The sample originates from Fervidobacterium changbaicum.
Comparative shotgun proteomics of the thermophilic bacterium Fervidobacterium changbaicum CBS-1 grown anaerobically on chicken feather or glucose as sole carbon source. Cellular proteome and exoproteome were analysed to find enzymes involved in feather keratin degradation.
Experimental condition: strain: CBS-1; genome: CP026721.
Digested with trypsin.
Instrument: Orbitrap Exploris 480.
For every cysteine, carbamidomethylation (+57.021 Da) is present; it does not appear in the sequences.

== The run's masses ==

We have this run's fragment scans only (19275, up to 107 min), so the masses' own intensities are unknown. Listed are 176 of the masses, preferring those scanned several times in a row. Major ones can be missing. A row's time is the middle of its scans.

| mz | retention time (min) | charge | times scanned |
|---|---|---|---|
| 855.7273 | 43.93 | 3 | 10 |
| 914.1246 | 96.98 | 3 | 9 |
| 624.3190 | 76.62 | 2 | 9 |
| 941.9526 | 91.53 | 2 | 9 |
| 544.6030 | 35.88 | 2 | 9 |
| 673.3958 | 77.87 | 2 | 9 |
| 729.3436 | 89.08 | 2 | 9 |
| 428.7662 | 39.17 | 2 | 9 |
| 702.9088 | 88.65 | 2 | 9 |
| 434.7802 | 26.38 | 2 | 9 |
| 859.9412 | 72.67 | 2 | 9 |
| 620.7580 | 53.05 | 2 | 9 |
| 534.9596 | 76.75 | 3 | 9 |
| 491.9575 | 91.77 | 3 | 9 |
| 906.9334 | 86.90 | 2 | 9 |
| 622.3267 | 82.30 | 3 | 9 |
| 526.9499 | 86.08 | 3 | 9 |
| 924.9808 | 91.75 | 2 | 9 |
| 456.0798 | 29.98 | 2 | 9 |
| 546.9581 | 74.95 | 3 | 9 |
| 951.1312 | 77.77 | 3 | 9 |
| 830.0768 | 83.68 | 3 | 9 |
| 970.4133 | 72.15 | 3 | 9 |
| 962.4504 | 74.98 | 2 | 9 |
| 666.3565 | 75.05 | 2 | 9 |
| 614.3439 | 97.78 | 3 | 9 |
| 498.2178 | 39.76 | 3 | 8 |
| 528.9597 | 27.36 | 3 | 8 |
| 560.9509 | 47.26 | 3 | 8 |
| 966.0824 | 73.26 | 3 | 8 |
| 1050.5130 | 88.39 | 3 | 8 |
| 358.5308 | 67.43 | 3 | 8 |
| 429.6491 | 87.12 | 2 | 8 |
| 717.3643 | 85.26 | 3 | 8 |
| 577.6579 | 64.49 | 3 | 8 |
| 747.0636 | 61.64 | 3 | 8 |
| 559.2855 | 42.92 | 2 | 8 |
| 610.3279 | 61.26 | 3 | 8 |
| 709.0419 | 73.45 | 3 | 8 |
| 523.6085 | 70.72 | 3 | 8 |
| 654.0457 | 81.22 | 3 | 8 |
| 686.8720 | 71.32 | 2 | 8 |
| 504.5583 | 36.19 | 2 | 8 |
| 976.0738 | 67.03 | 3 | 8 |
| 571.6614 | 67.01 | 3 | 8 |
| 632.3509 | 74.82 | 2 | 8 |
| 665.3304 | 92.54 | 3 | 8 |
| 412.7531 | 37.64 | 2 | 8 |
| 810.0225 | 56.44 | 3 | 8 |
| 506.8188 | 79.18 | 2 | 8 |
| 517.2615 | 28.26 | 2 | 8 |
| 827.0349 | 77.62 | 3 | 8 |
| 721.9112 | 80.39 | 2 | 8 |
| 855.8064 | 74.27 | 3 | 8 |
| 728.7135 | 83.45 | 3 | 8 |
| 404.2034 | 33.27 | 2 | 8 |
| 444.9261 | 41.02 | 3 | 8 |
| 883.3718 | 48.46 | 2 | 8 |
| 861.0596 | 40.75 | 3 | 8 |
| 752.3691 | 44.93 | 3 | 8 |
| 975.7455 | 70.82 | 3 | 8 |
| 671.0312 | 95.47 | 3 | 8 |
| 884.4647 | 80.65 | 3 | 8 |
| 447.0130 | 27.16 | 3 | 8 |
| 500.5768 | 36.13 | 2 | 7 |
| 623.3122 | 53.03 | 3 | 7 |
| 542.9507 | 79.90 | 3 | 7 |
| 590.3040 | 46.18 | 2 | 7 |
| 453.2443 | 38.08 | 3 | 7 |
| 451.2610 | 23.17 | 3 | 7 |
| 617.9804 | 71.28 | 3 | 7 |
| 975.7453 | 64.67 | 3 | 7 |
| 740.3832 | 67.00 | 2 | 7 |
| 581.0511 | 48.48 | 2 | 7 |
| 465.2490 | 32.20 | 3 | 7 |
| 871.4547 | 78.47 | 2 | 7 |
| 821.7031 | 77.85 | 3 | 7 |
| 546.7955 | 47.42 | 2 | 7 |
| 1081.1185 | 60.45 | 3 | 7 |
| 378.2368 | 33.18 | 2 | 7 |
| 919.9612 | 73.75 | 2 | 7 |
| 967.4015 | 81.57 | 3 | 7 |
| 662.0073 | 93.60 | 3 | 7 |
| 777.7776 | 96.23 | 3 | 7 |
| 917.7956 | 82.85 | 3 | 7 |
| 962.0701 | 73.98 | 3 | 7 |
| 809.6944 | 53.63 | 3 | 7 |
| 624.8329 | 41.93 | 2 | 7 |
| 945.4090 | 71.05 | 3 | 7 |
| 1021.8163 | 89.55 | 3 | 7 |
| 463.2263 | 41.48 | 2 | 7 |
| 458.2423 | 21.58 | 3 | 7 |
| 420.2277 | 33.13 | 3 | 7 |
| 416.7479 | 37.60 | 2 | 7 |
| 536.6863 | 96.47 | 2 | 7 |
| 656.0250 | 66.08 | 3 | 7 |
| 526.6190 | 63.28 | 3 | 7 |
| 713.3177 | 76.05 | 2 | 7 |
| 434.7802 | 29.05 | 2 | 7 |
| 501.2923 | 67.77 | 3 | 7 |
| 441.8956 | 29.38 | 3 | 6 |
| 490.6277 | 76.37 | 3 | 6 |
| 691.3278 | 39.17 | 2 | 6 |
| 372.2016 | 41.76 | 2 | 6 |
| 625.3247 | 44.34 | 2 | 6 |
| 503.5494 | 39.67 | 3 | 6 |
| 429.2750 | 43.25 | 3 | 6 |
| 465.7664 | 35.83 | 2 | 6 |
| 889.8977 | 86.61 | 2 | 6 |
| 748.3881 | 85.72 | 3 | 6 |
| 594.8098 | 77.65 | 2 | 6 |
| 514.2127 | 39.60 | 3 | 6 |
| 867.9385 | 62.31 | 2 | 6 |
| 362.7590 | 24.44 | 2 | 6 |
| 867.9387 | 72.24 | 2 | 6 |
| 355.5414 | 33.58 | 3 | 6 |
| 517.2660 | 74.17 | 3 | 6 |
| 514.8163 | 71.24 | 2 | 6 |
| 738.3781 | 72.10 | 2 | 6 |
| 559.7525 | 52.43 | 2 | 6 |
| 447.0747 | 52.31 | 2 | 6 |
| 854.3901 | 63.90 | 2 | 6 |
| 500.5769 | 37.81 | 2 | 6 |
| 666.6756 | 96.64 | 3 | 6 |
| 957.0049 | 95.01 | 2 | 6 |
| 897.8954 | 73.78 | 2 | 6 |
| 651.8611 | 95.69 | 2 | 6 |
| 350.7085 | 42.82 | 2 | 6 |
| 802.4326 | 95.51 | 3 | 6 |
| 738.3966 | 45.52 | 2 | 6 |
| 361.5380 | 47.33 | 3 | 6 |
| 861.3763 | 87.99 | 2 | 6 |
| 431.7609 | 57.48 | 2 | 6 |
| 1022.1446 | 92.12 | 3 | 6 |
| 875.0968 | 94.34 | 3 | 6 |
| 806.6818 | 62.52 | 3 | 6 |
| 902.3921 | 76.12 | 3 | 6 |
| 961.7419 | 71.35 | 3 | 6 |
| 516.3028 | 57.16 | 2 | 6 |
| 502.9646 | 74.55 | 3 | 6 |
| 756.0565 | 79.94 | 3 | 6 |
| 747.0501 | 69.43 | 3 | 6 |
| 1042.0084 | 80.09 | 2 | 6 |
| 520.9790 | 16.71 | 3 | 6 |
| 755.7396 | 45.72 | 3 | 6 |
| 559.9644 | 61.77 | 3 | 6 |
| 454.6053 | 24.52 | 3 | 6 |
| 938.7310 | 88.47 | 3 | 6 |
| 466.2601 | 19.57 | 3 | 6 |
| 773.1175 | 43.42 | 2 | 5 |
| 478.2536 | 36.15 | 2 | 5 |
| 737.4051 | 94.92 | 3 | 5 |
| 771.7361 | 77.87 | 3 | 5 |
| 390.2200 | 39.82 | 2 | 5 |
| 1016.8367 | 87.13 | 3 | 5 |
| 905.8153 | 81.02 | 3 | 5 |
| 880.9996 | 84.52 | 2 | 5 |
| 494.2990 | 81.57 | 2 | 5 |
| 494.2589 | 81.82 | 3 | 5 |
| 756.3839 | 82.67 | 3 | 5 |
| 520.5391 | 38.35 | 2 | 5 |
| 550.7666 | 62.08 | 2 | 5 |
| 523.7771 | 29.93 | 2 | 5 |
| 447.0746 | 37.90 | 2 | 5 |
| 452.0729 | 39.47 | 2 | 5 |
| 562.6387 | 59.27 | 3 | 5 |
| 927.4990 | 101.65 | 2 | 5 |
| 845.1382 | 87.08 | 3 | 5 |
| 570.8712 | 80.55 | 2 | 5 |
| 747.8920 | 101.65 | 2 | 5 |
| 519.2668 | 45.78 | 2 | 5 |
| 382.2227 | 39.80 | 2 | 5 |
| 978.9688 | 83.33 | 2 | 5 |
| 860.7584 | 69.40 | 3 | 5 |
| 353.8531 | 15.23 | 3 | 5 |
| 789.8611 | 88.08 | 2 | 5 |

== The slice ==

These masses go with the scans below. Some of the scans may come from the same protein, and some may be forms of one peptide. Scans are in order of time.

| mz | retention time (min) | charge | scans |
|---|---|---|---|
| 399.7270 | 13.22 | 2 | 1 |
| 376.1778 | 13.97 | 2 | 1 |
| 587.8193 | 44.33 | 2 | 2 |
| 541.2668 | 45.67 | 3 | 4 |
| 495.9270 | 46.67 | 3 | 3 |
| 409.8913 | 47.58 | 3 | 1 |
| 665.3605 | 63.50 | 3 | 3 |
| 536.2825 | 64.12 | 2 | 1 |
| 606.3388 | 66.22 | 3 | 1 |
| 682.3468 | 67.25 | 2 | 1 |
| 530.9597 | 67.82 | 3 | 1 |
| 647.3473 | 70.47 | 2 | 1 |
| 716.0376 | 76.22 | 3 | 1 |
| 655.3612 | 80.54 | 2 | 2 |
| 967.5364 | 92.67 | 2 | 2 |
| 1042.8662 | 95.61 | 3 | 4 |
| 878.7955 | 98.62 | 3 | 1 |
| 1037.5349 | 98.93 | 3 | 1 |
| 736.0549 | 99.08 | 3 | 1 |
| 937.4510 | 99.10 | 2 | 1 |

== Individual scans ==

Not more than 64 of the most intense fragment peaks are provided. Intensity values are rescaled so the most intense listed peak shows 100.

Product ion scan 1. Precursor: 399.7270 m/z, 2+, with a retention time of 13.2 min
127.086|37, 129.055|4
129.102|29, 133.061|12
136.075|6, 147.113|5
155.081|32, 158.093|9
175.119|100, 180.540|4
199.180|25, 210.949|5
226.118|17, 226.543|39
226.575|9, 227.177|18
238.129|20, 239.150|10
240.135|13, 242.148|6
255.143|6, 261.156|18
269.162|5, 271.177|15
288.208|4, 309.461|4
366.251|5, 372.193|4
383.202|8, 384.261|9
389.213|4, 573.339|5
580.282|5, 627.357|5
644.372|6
Explained peaks:
m/z 127.086: a2
m/z 133.061: y1
m/z 155.081: b2
m/z 226.118: b3
m/z 240.135: PAA internal
m/z 261.156: y2
m/z 372.193: y3-NH3
m/z 389.213: y3
m/z 573.339: y5
m/z 627.357: y6-NH3
m/z 644.372: y6
ID: GPAAIQKN, probability 98%
Protein: Keratin, type I cytoskeletal 9 (KRT9, P35527, Homo sapiens) (or a close relative), a common contaminant

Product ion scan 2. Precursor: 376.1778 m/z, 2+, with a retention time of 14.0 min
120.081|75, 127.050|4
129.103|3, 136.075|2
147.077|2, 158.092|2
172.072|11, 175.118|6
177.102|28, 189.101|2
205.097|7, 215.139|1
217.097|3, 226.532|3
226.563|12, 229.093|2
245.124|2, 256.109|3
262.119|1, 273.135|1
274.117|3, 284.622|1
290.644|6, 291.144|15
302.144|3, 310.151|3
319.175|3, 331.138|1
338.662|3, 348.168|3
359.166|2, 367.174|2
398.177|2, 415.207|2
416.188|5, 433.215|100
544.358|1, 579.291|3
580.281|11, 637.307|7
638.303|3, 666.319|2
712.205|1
Explained peaks:
m/z 120.081: immonium F
m/z 158.092: y1-NH3
m/z 172.072: b3
m/z 175.118: y1
m/z 177.102: GF-CO internal
m/z 205.097: GF internal
m/z 245.124: y2-NH3
m/z 262.119: GGF internal
m/z 290.644: y6^2+
m/z 302.144: y3-NH3
m/z 310.151: y7-H2O^2+
m/z 319.175: y3
m/z 338.662: y8-H2O^2+
m/z 359.166: y4-NH3
m/z 367.174: parent-H2O^2+
m/z 415.207: y5-H2O
m/z 416.188: y5-NH3
m/z 433.215: y5
m/z 580.281: y6
m/z 637.307: y7
ID: GGGFGGGSR, probability 99%
Protein: Keratin, type I cytoskeletal 9 (KRT9, P35527, Homo sapiens) (or a close relative), a common contaminant

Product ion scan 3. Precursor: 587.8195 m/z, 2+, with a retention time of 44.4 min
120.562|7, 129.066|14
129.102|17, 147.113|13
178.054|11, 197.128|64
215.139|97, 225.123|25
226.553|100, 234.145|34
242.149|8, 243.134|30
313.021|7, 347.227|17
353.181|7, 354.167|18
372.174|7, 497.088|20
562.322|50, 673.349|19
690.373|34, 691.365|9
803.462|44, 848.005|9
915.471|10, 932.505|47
Explained peaks:
m/z 129.102: y1-H2O
m/z 147.113: y1
m/z 215.139: a2
m/z 225.123: b2-H2O
m/z 234.145: y2
m/z 242.149: LQ internal
m/z 243.134: b2
m/z 347.227: y3
m/z 354.167: b3-H2O
m/z 372.174: b3
m/z 562.322: y5
m/z 673.349: y6-NH3
m/z 690.373: y6
m/z 803.462: y7
m/z 915.471: y8-NH3
m/z 932.505: y8
ID: EIELQSQLSK, probability 99%
Protein: Keratin, type I cytoskeletal 9 (KRT9, P35527, Homo sapiens) (or a close relative), a common contaminant

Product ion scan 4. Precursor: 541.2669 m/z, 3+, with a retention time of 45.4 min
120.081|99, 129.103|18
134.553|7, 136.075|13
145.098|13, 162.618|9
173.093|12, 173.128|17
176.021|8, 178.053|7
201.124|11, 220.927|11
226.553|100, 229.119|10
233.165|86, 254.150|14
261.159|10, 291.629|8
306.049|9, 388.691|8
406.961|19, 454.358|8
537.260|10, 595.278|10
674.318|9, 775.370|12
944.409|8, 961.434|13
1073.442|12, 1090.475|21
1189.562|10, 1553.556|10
Explained peaks:
m/z 120.081: immonium F
m/z 129.103: y1-H2O
m/z 145.098: AT-CO internal
m/z 173.093: AT internal
m/z 173.128: TV-CO internal
m/z 201.124: TV internal
m/z 229.119: VE internal
m/z 233.165: a2
m/z 261.159: b2
m/z 537.260: y4
m/z 595.278: y10^2+
m/z 674.318: y5
m/z 775.370: y6
m/z 944.409: y8-NH3
m/z 961.434: y8
m/z 1073.442: y9-NH3
m/z 1090.475: y9
m/z 1189.562: y10
ID: FIATVEADTHENFK, probability 99%

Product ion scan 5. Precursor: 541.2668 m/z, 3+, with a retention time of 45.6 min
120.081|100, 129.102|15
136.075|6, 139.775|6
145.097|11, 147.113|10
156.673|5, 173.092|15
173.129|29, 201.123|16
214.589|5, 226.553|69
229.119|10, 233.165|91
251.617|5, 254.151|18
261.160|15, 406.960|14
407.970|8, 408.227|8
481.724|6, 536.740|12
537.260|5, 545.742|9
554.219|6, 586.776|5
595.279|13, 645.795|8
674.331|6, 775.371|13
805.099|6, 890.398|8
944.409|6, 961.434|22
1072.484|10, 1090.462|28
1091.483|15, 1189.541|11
The same precursor as scan 4 and at about the same time. Recurring here: scan 4's b2, y4, y5, y6, y8, y9, y10 and y10^2+.
Explained peaks:
m/z 120.081: immonium F
m/z 129.102: y1-H2O
m/z 145.097: AT-CO internal
m/z 147.113: y1
m/z 173.092: AT internal
m/z 173.129: TV-CO internal
m/z 201.123: TV internal
m/z 229.119: VE internal
m/z 233.165: a2
m/z 261.160: b2
m/z 408.227: y3
m/z 536.740: y9-H2O^2+
m/z 537.260: y4
m/z 545.742: y9^2+
m/z 586.776: y10-NH3^2+
m/z 595.279: y10^2+
m/z 645.795: y11^2+
m/z 674.331: y5
m/z 775.371: y6
m/z 890.398: y7
m/z 944.409: y8-NH3
m/z 961.434: y8
m/z 1072.484: y9-H2O
m/z 1090.462: y9
m/z 1189.541: y10
ID: FIATVEADTHENFK, probability 99%

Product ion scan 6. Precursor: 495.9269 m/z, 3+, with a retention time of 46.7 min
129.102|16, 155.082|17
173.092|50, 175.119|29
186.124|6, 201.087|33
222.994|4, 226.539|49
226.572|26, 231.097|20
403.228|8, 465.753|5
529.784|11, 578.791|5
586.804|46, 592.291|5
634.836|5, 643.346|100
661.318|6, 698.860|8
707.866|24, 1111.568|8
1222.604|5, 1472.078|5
Explained peaks:
m/z 173.092: a2
m/z 175.119: y1
m/z 201.087: b2
m/z 403.228: y3
m/z 465.753: y7^2+
m/z 529.784: y8^2+
m/z 586.804: y9^2+
m/z 634.836: y10-NH3^2+
m/z 643.346: y10^2+
m/z 661.318: y5
m/z 698.860: y11-H2O^2+
m/z 707.866: y11^2+
ID: AELNQLREEIDR, probability 99%

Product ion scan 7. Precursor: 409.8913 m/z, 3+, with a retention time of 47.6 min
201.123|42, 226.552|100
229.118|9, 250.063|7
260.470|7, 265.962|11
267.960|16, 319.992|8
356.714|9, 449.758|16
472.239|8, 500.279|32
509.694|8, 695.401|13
Explained peaks:
m/z 201.123: a2
m/z 229.118: b2
m/z 356.714: y6^2+
m/z 449.758: y7^2+
m/z 500.279: y8^2+
m/z 695.401: y6-NH3
ID: DITWGPNIRR, probability 65% or DITWGPNLRR, probability 25%
Protein: ABC transporter substrate-binding protein (CBS1_09900, A0ABX5QUR6)

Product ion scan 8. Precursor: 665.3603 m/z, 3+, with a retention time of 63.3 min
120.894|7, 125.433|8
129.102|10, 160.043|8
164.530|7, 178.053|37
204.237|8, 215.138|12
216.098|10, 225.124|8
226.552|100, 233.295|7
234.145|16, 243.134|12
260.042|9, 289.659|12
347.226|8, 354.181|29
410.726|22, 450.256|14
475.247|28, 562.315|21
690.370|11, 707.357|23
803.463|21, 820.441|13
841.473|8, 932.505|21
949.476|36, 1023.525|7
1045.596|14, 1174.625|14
Against scan 3, the neutral mass is about 819.43 Da heavier. Shared peaks include that scan's y2, y3, y5, y6, y7 and y8.
Explained peaks:
m/z 129.102: y1-H2O
m/z 215.138: EL-CO internal
m/z 216.098: QS internal
m/z 225.124: EL-H2O internal
m/z 234.145: y2
m/z 243.134: EL internal
m/z 289.659: b5^2+
m/z 347.226: y3
m/z 354.181: b6^2+
m/z 410.726: b7^2+
m/z 450.256: b4
m/z 475.247: b8^2+
m/z 562.315: y5
m/z 690.370: y6
m/z 707.357: b6
m/z 803.463: y7
m/z 820.441: b7
m/z 932.505: y8
m/z 949.476: b8
m/z 1045.596: y9
m/z 1174.625: y10
ID: RHGVQELEIELQSQLSK, probability 99%
Protein: Keratin, type I cytoskeletal 9 (KRT9, P35527, Homo sapiens) (or a close relative), a common contaminant

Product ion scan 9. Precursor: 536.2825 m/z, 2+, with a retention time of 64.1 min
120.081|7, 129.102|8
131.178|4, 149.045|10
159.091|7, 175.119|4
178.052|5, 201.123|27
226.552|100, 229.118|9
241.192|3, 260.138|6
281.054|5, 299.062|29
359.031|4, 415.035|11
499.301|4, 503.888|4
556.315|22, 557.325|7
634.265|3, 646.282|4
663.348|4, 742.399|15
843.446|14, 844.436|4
Explained peaks:
m/z 159.091: immonium W
m/z 175.119: y1
m/z 201.123: a2
m/z 229.118: b2
m/z 499.301: y4
m/z 556.315: y5
m/z 742.399: y6
m/z 843.446: y7
ID: DITWGPNIR, probability 70% or DITWGPNLR, probability 25%
Protein: ABC transporter substrate-binding protein (CBS1_09900, A0ABX5QUR6)

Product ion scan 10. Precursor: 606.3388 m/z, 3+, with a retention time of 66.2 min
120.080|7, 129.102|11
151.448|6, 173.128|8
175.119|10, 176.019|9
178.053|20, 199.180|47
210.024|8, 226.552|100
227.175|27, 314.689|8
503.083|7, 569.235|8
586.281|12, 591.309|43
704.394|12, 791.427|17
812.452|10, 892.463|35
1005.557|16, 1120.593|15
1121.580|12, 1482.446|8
Explained peaks:
m/z 175.119: y1
m/z 199.180: a2
m/z 227.175: b2
m/z 591.309: y5
m/z 704.394: y6
m/z 791.427: y7
m/z 812.452: b7
m/z 1005.557: y9
m/z 1120.593: y10
ID: ILLDNKDITSLSVTER, probability 99%

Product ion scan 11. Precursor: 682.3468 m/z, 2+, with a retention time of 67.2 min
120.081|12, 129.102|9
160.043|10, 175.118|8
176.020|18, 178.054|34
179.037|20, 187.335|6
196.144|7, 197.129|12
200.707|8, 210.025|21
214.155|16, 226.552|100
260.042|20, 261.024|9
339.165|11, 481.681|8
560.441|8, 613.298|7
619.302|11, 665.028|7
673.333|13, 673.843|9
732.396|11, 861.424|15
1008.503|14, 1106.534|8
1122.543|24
Explained peaks:
m/z 120.081: immonium F
m/z 175.118: y1
m/z 214.155: a2
m/z 339.165: b3-NH3
m/z 619.302: y5
m/z 673.333: parent-H2O^2+
m/z 673.843: parent-NH3^2+
m/z 732.396: y6
m/z 861.424: y7
m/z 1008.503: y8
m/z 1122.543: y9
ID: QLNFEISVEER, probability 99%

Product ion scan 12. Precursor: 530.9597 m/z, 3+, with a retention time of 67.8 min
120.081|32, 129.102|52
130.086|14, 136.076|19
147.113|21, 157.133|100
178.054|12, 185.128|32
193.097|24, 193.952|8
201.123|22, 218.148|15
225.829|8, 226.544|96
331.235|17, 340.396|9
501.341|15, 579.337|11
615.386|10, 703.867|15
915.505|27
Explained peaks:
m/z 120.081: immonium F
m/z 129.102: y1-H2O
m/z 130.086: y1-NH3
m/z 147.113: y1
m/z 157.133: a2
m/z 185.128: b2
m/z 201.123: y2-NH3
m/z 218.148: y2
m/z 331.235: y3
m/z 501.341: y5
m/z 615.386: y6
m/z 703.867: y12^2+
m/z 915.505: y8
ID: ALESFKNWNGILAK, probability 99%
Protein: ABC transporter substrate-binding protein (CBS1_09900, A0ABX5QUR6)

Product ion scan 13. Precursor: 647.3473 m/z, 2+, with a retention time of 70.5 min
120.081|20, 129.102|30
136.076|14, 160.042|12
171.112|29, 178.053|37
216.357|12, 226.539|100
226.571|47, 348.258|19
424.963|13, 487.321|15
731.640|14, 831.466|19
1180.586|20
Explained peaks:
m/z 129.102: y1-H2O
m/z 136.076: immonium Y
m/z 171.112: b2
m/z 487.321: y4
m/z 831.466: y7
m/z 1180.586: y10
ID: IGEYNVMINLK, probability 90%
Protein: Formiminotransferase-cyclodeaminase (CBS1_04745, A0ABX5QUM4)

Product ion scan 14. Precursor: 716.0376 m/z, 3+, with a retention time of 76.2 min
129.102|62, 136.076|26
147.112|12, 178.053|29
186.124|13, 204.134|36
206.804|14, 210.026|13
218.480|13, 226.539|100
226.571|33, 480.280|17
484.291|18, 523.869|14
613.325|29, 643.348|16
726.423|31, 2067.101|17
Explained peaks:
m/z 129.102: y1-H2O
m/z 136.076: immonium Y
m/z 147.112: y1
m/z 186.124: y2-H2O
m/z 204.134: y2
m/z 480.280: y4
m/z 484.291: b4
m/z 613.325: b5
m/z 643.348: y5
m/z 726.423: b6
ID: RIVDELKSDNFWYLYGK, probability 90%

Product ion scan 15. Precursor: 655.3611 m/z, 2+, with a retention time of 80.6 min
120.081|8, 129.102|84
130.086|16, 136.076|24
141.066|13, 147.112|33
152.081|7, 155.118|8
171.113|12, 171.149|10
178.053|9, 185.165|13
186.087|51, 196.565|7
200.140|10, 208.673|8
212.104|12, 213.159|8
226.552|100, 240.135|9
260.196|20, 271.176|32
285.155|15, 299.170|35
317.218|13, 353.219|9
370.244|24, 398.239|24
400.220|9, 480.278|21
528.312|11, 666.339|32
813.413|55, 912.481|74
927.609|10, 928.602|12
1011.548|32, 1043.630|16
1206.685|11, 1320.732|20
Explained peaks:
m/z 120.081: immonium F
m/z 129.102: y1-H2O
m/z 130.086: y1-NH3
m/z 136.076: immonium Y
m/z 147.112: y1
m/z 171.113: GL internal
m/z 185.165: LV-CO internal
m/z 186.087: b3
m/z 213.159: LV internal
m/z 260.196: y2
m/z 271.176: a4
m/z 299.170: b4
m/z 317.218: y3
m/z 370.244: a5
m/z 398.239: b5
m/z 480.278: y4
m/z 666.339: y6
m/z 813.413: y7
m/z 912.481: y8
m/z 1011.548: y9
ID: GGALVVFGEYGLK, probability 99%

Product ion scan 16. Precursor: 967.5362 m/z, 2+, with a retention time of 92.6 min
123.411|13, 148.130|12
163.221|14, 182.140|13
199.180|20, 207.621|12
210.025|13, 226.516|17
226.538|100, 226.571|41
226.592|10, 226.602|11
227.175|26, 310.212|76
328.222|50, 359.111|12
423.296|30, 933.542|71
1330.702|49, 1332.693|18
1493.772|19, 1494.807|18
Explained peaks:
m/z 199.180: a2
m/z 227.175: b2
m/z 310.212: b3-H2O
m/z 328.222: b3
m/z 423.296: b4-H2O
m/z 933.542: y9
m/z 1330.702: y13
m/z 1332.693: b12
m/z 1493.772: y14
ID: IITIYPNADPSFITLAGK, probability 90%
Protein: ABC transporter substrate-binding protein (CBS1_09900, A0ABX5QUR6)

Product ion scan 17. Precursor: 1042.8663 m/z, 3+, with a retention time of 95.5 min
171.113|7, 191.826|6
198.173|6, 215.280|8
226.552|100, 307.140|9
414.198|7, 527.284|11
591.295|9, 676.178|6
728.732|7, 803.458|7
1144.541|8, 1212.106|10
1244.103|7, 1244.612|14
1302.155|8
Explained peaks:
m/z 171.113: b2
m/z 307.140: y2
m/z 527.284: b6
m/z 591.295: y5
m/z 803.458: y7
m/z 1244.103: y24^2+
m/z 1244.612: y24^2+ isotope
ID: IGADAVIAEGM(+15.99)ESGGHIGEVTTLVLVNAVCK, probability 60% or another sequence or form, probability 40%

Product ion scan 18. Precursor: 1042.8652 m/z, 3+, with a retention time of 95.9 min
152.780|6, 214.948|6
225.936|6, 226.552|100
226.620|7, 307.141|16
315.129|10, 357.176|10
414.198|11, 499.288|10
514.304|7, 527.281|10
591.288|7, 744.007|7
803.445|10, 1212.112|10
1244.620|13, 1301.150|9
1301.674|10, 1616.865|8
Explained peaks:
m/z 307.141: y2
m/z 357.176: b4
m/z 499.288: a6
m/z 527.281: b6
m/z 591.288: y5
m/z 803.445: y7
ID: IGADAVIAEGM(+15.99)ESGGHIGEVTTLVLVNAVCK, probability 60% or another sequence or form, probability 40%

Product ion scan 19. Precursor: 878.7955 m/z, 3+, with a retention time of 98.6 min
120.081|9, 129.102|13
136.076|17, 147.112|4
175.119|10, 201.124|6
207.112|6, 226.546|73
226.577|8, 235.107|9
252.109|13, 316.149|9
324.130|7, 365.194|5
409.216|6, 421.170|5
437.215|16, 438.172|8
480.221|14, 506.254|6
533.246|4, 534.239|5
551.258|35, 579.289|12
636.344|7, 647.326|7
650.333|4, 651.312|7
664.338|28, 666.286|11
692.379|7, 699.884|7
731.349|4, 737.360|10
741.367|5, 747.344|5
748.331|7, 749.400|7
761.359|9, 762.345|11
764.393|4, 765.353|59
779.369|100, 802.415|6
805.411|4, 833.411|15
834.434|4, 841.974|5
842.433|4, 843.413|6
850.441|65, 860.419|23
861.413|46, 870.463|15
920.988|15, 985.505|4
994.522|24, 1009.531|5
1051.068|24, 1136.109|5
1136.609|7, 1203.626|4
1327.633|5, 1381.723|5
Explained peaks:
m/z 120.081: immonium F
m/z 136.076: immonium Y
m/z 175.119: y1
m/z 207.112: a2
m/z 235.107: b2
m/z 421.170: b4
m/z 870.463: y15^2+
m/z 920.988: y16^2+
m/z 985.505: b18-H2O^2+
m/z 994.522: b18^2+
m/z 1051.068: y18^2+
m/z 1136.109: y20^2+
m/z 1136.609: y20^2+ isotope
ID: YAEGIIFTGWVPLATPDRPEFVR, probability 90%
Protein: ABC transporter substrate-binding protein (CBS1_09900, A0ABX5QUR6)

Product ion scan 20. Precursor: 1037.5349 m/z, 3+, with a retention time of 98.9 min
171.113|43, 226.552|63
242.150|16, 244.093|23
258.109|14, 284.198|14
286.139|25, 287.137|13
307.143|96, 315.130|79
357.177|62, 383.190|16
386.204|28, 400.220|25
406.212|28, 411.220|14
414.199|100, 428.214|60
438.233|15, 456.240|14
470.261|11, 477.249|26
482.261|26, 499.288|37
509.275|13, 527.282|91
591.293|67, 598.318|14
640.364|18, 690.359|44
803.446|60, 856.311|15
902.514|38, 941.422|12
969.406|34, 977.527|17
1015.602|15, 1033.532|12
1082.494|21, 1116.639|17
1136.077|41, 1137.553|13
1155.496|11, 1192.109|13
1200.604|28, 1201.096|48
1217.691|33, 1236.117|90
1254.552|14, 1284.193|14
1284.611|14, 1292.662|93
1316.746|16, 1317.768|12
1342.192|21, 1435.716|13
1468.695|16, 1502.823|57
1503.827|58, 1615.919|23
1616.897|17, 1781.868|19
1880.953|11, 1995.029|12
Explained peaks:
m/z 171.113: b2
m/z 242.150: b3
m/z 244.093: GAD internal
m/z 258.109: ADA internal
m/z 284.198: AVI internal
m/z 286.139: DAV internal
m/z 307.143: y2
m/z 315.130: GADA internal
m/z 357.177: b4
m/z 400.220: a5
m/z 406.212: y3
m/z 428.214: b5
m/z 477.249: y4
m/z 499.288: a6
m/z 509.275: b6-H2O
m/z 527.282: b6
m/z 591.293: y5
m/z 640.364: b7
m/z 690.359: y6
m/z 803.446: y7
m/z 902.514: y8
m/z 977.527: y19^2+
m/z 1015.602: y9
m/z 1033.532: y20-NH3^2+
m/z 1116.639: y10
m/z 1136.077: y22^2+
m/z 1200.604: y23^2+
m/z 1201.096: y23^2+ isotope
m/z 1217.691: y11
m/z 1236.117: y24^2+
m/z 1292.662: y25^2+
m/z 1342.192: y26^2+
m/z 1502.823: y14
m/z 1503.827: y14 isotope
m/z 1615.919: y15
ID: IGADAVIAEGMESGGHIGEVTTLVLVNAVCK, probability 99%

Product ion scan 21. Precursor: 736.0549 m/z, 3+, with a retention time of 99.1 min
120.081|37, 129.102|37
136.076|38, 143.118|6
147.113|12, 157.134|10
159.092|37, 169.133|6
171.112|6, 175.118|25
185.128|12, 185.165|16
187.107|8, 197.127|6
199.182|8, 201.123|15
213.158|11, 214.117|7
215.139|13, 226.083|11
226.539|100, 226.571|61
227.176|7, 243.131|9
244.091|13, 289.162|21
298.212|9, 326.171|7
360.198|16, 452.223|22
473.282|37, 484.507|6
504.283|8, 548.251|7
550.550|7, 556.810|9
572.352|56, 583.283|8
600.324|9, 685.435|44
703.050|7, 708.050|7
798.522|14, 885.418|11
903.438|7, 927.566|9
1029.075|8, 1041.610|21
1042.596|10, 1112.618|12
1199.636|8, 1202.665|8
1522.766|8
Explained peaks:
m/z 136.076: immonium Y
m/z 157.134: IA-CO internal
m/z 159.092: immonium W
m/z 175.118: y1
m/z 185.128: IA internal
m/z 185.165: IV-CO internal
m/z 199.182: LI-CO internal
m/z 213.158: IV internal
m/z 214.117: VN internal
m/z 215.139: a2
m/z 226.083: NE-H2O internal
m/z 227.176: LI internal
m/z 243.131: b2
m/z 244.091: NE internal
m/z 289.162: y3
m/z 360.198: y4
m/z 473.282: y5
m/z 572.352: y6
m/z 583.283: b5-H2O
m/z 685.435: y7
m/z 798.522: y8
m/z 885.418: b9-H2O
m/z 903.438: b9
m/z 927.566: y9
m/z 1041.610: y10
ID: ELWTAGTGSYVNELIVIAGGR, probability 99%

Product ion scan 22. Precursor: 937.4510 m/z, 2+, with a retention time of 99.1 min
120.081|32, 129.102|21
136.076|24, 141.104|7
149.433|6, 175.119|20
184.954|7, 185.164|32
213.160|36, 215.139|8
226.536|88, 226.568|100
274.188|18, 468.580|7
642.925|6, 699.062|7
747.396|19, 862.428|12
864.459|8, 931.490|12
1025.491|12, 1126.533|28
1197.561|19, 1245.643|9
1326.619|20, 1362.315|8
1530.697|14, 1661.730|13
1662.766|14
Explained peaks:
m/z 120.081: immonium F
m/z 136.076: immonium Y
m/z 175.119: y1
m/z 185.164: a2
m/z 213.160: b2
m/z 747.396: y5
m/z 862.428: y6
m/z 1025.491: y7
m/z 1126.533: y8
m/z 1197.561: y9
m/z 1326.619: y10
m/z 1530.697: y12
m/z 1661.730: y13
ID: VLMGFEATYDWSWLR, probability 99%

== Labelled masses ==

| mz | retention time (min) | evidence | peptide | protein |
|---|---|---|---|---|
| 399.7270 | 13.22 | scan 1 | GPAAIQKN | KRT9 of Homo sapiens (or a close relative), a contaminant |
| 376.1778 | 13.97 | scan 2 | GGGFGGGSR | KRT9 of Homo sapiens (or a close relative), a contaminant |
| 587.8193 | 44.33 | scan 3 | EIELQSQLSK | KRT9 of Homo sapiens (or a close relative), a contaminant |
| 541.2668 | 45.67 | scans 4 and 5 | FIATVEADTHENFK | - |
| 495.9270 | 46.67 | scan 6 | AELNQLREEIDR | - |
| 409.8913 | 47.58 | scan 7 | DITWGPNIRR (I or L uncertain) | ABC transporter substrate-binding protein (A0ABX5QUR6) |
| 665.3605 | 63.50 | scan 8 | RHGVQELEIELQSQLSK | KRT9 of Homo sapiens (or a close relative), a contaminant |
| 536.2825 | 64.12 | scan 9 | DITWGPNIR (I or L uncertain) | ABC transporter substrate-binding protein (A0ABX5QUR6) |
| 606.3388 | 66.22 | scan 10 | ILLDNKDITSLSVTER | - |
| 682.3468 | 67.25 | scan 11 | QLNFEISVEER | - |
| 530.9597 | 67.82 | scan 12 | ALESFKNWNGILAK | ABC transporter substrate-binding protein (A0ABX5QUR6) |
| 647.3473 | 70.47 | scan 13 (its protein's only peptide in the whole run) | IGEYNVMINLK | Formiminotransferase-cyclodeaminase (A0ABX5QUM4) (rests on one peptide) |
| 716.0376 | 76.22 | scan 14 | RIVDELKSDNFWYLYGK | - |
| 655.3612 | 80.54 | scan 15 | GGALVVFGEYGLK | - |
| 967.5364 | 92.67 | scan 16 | IITIYPNADPSFITLAGK | ABC transporter substrate-binding protein (A0ABX5QUR6) |
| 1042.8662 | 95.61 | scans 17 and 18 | IGADAVIAEGM(+15.99)ESGGHIGEVTTLVLVNAVCK (uncertain) | - |
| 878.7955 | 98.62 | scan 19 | YAEGIIFTGWVPLATPDRPEFVR | ABC transporter substrate-binding protein (A0ABX5QUR6) |
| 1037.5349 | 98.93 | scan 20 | IGADAVIAEGMESGGHIGEVTTLVLVNAVCK | - |
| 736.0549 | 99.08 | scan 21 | ELWTAGTGSYVNELIVIAGGR | - |
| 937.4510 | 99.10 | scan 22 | VLMGFEATYDWSWLR | - |

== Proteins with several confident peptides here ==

- Scans 1, 2, 3 and 8: 4 peptides of Keratin, type I cytoskeletal 9 (KRT9, P35527, Homo sapiens), a common contaminant. These scans cover residues 87-95, 193-200 and 374-390 of its 623 residues.
- Scans 7, 9, 12, 16 and 19: 5 peptides of ABC transporter substrate-binding protein (CBS1_09900, A0ABX5QUR6). These scans cover residues 248-288 and 339-362 of its 386 residues.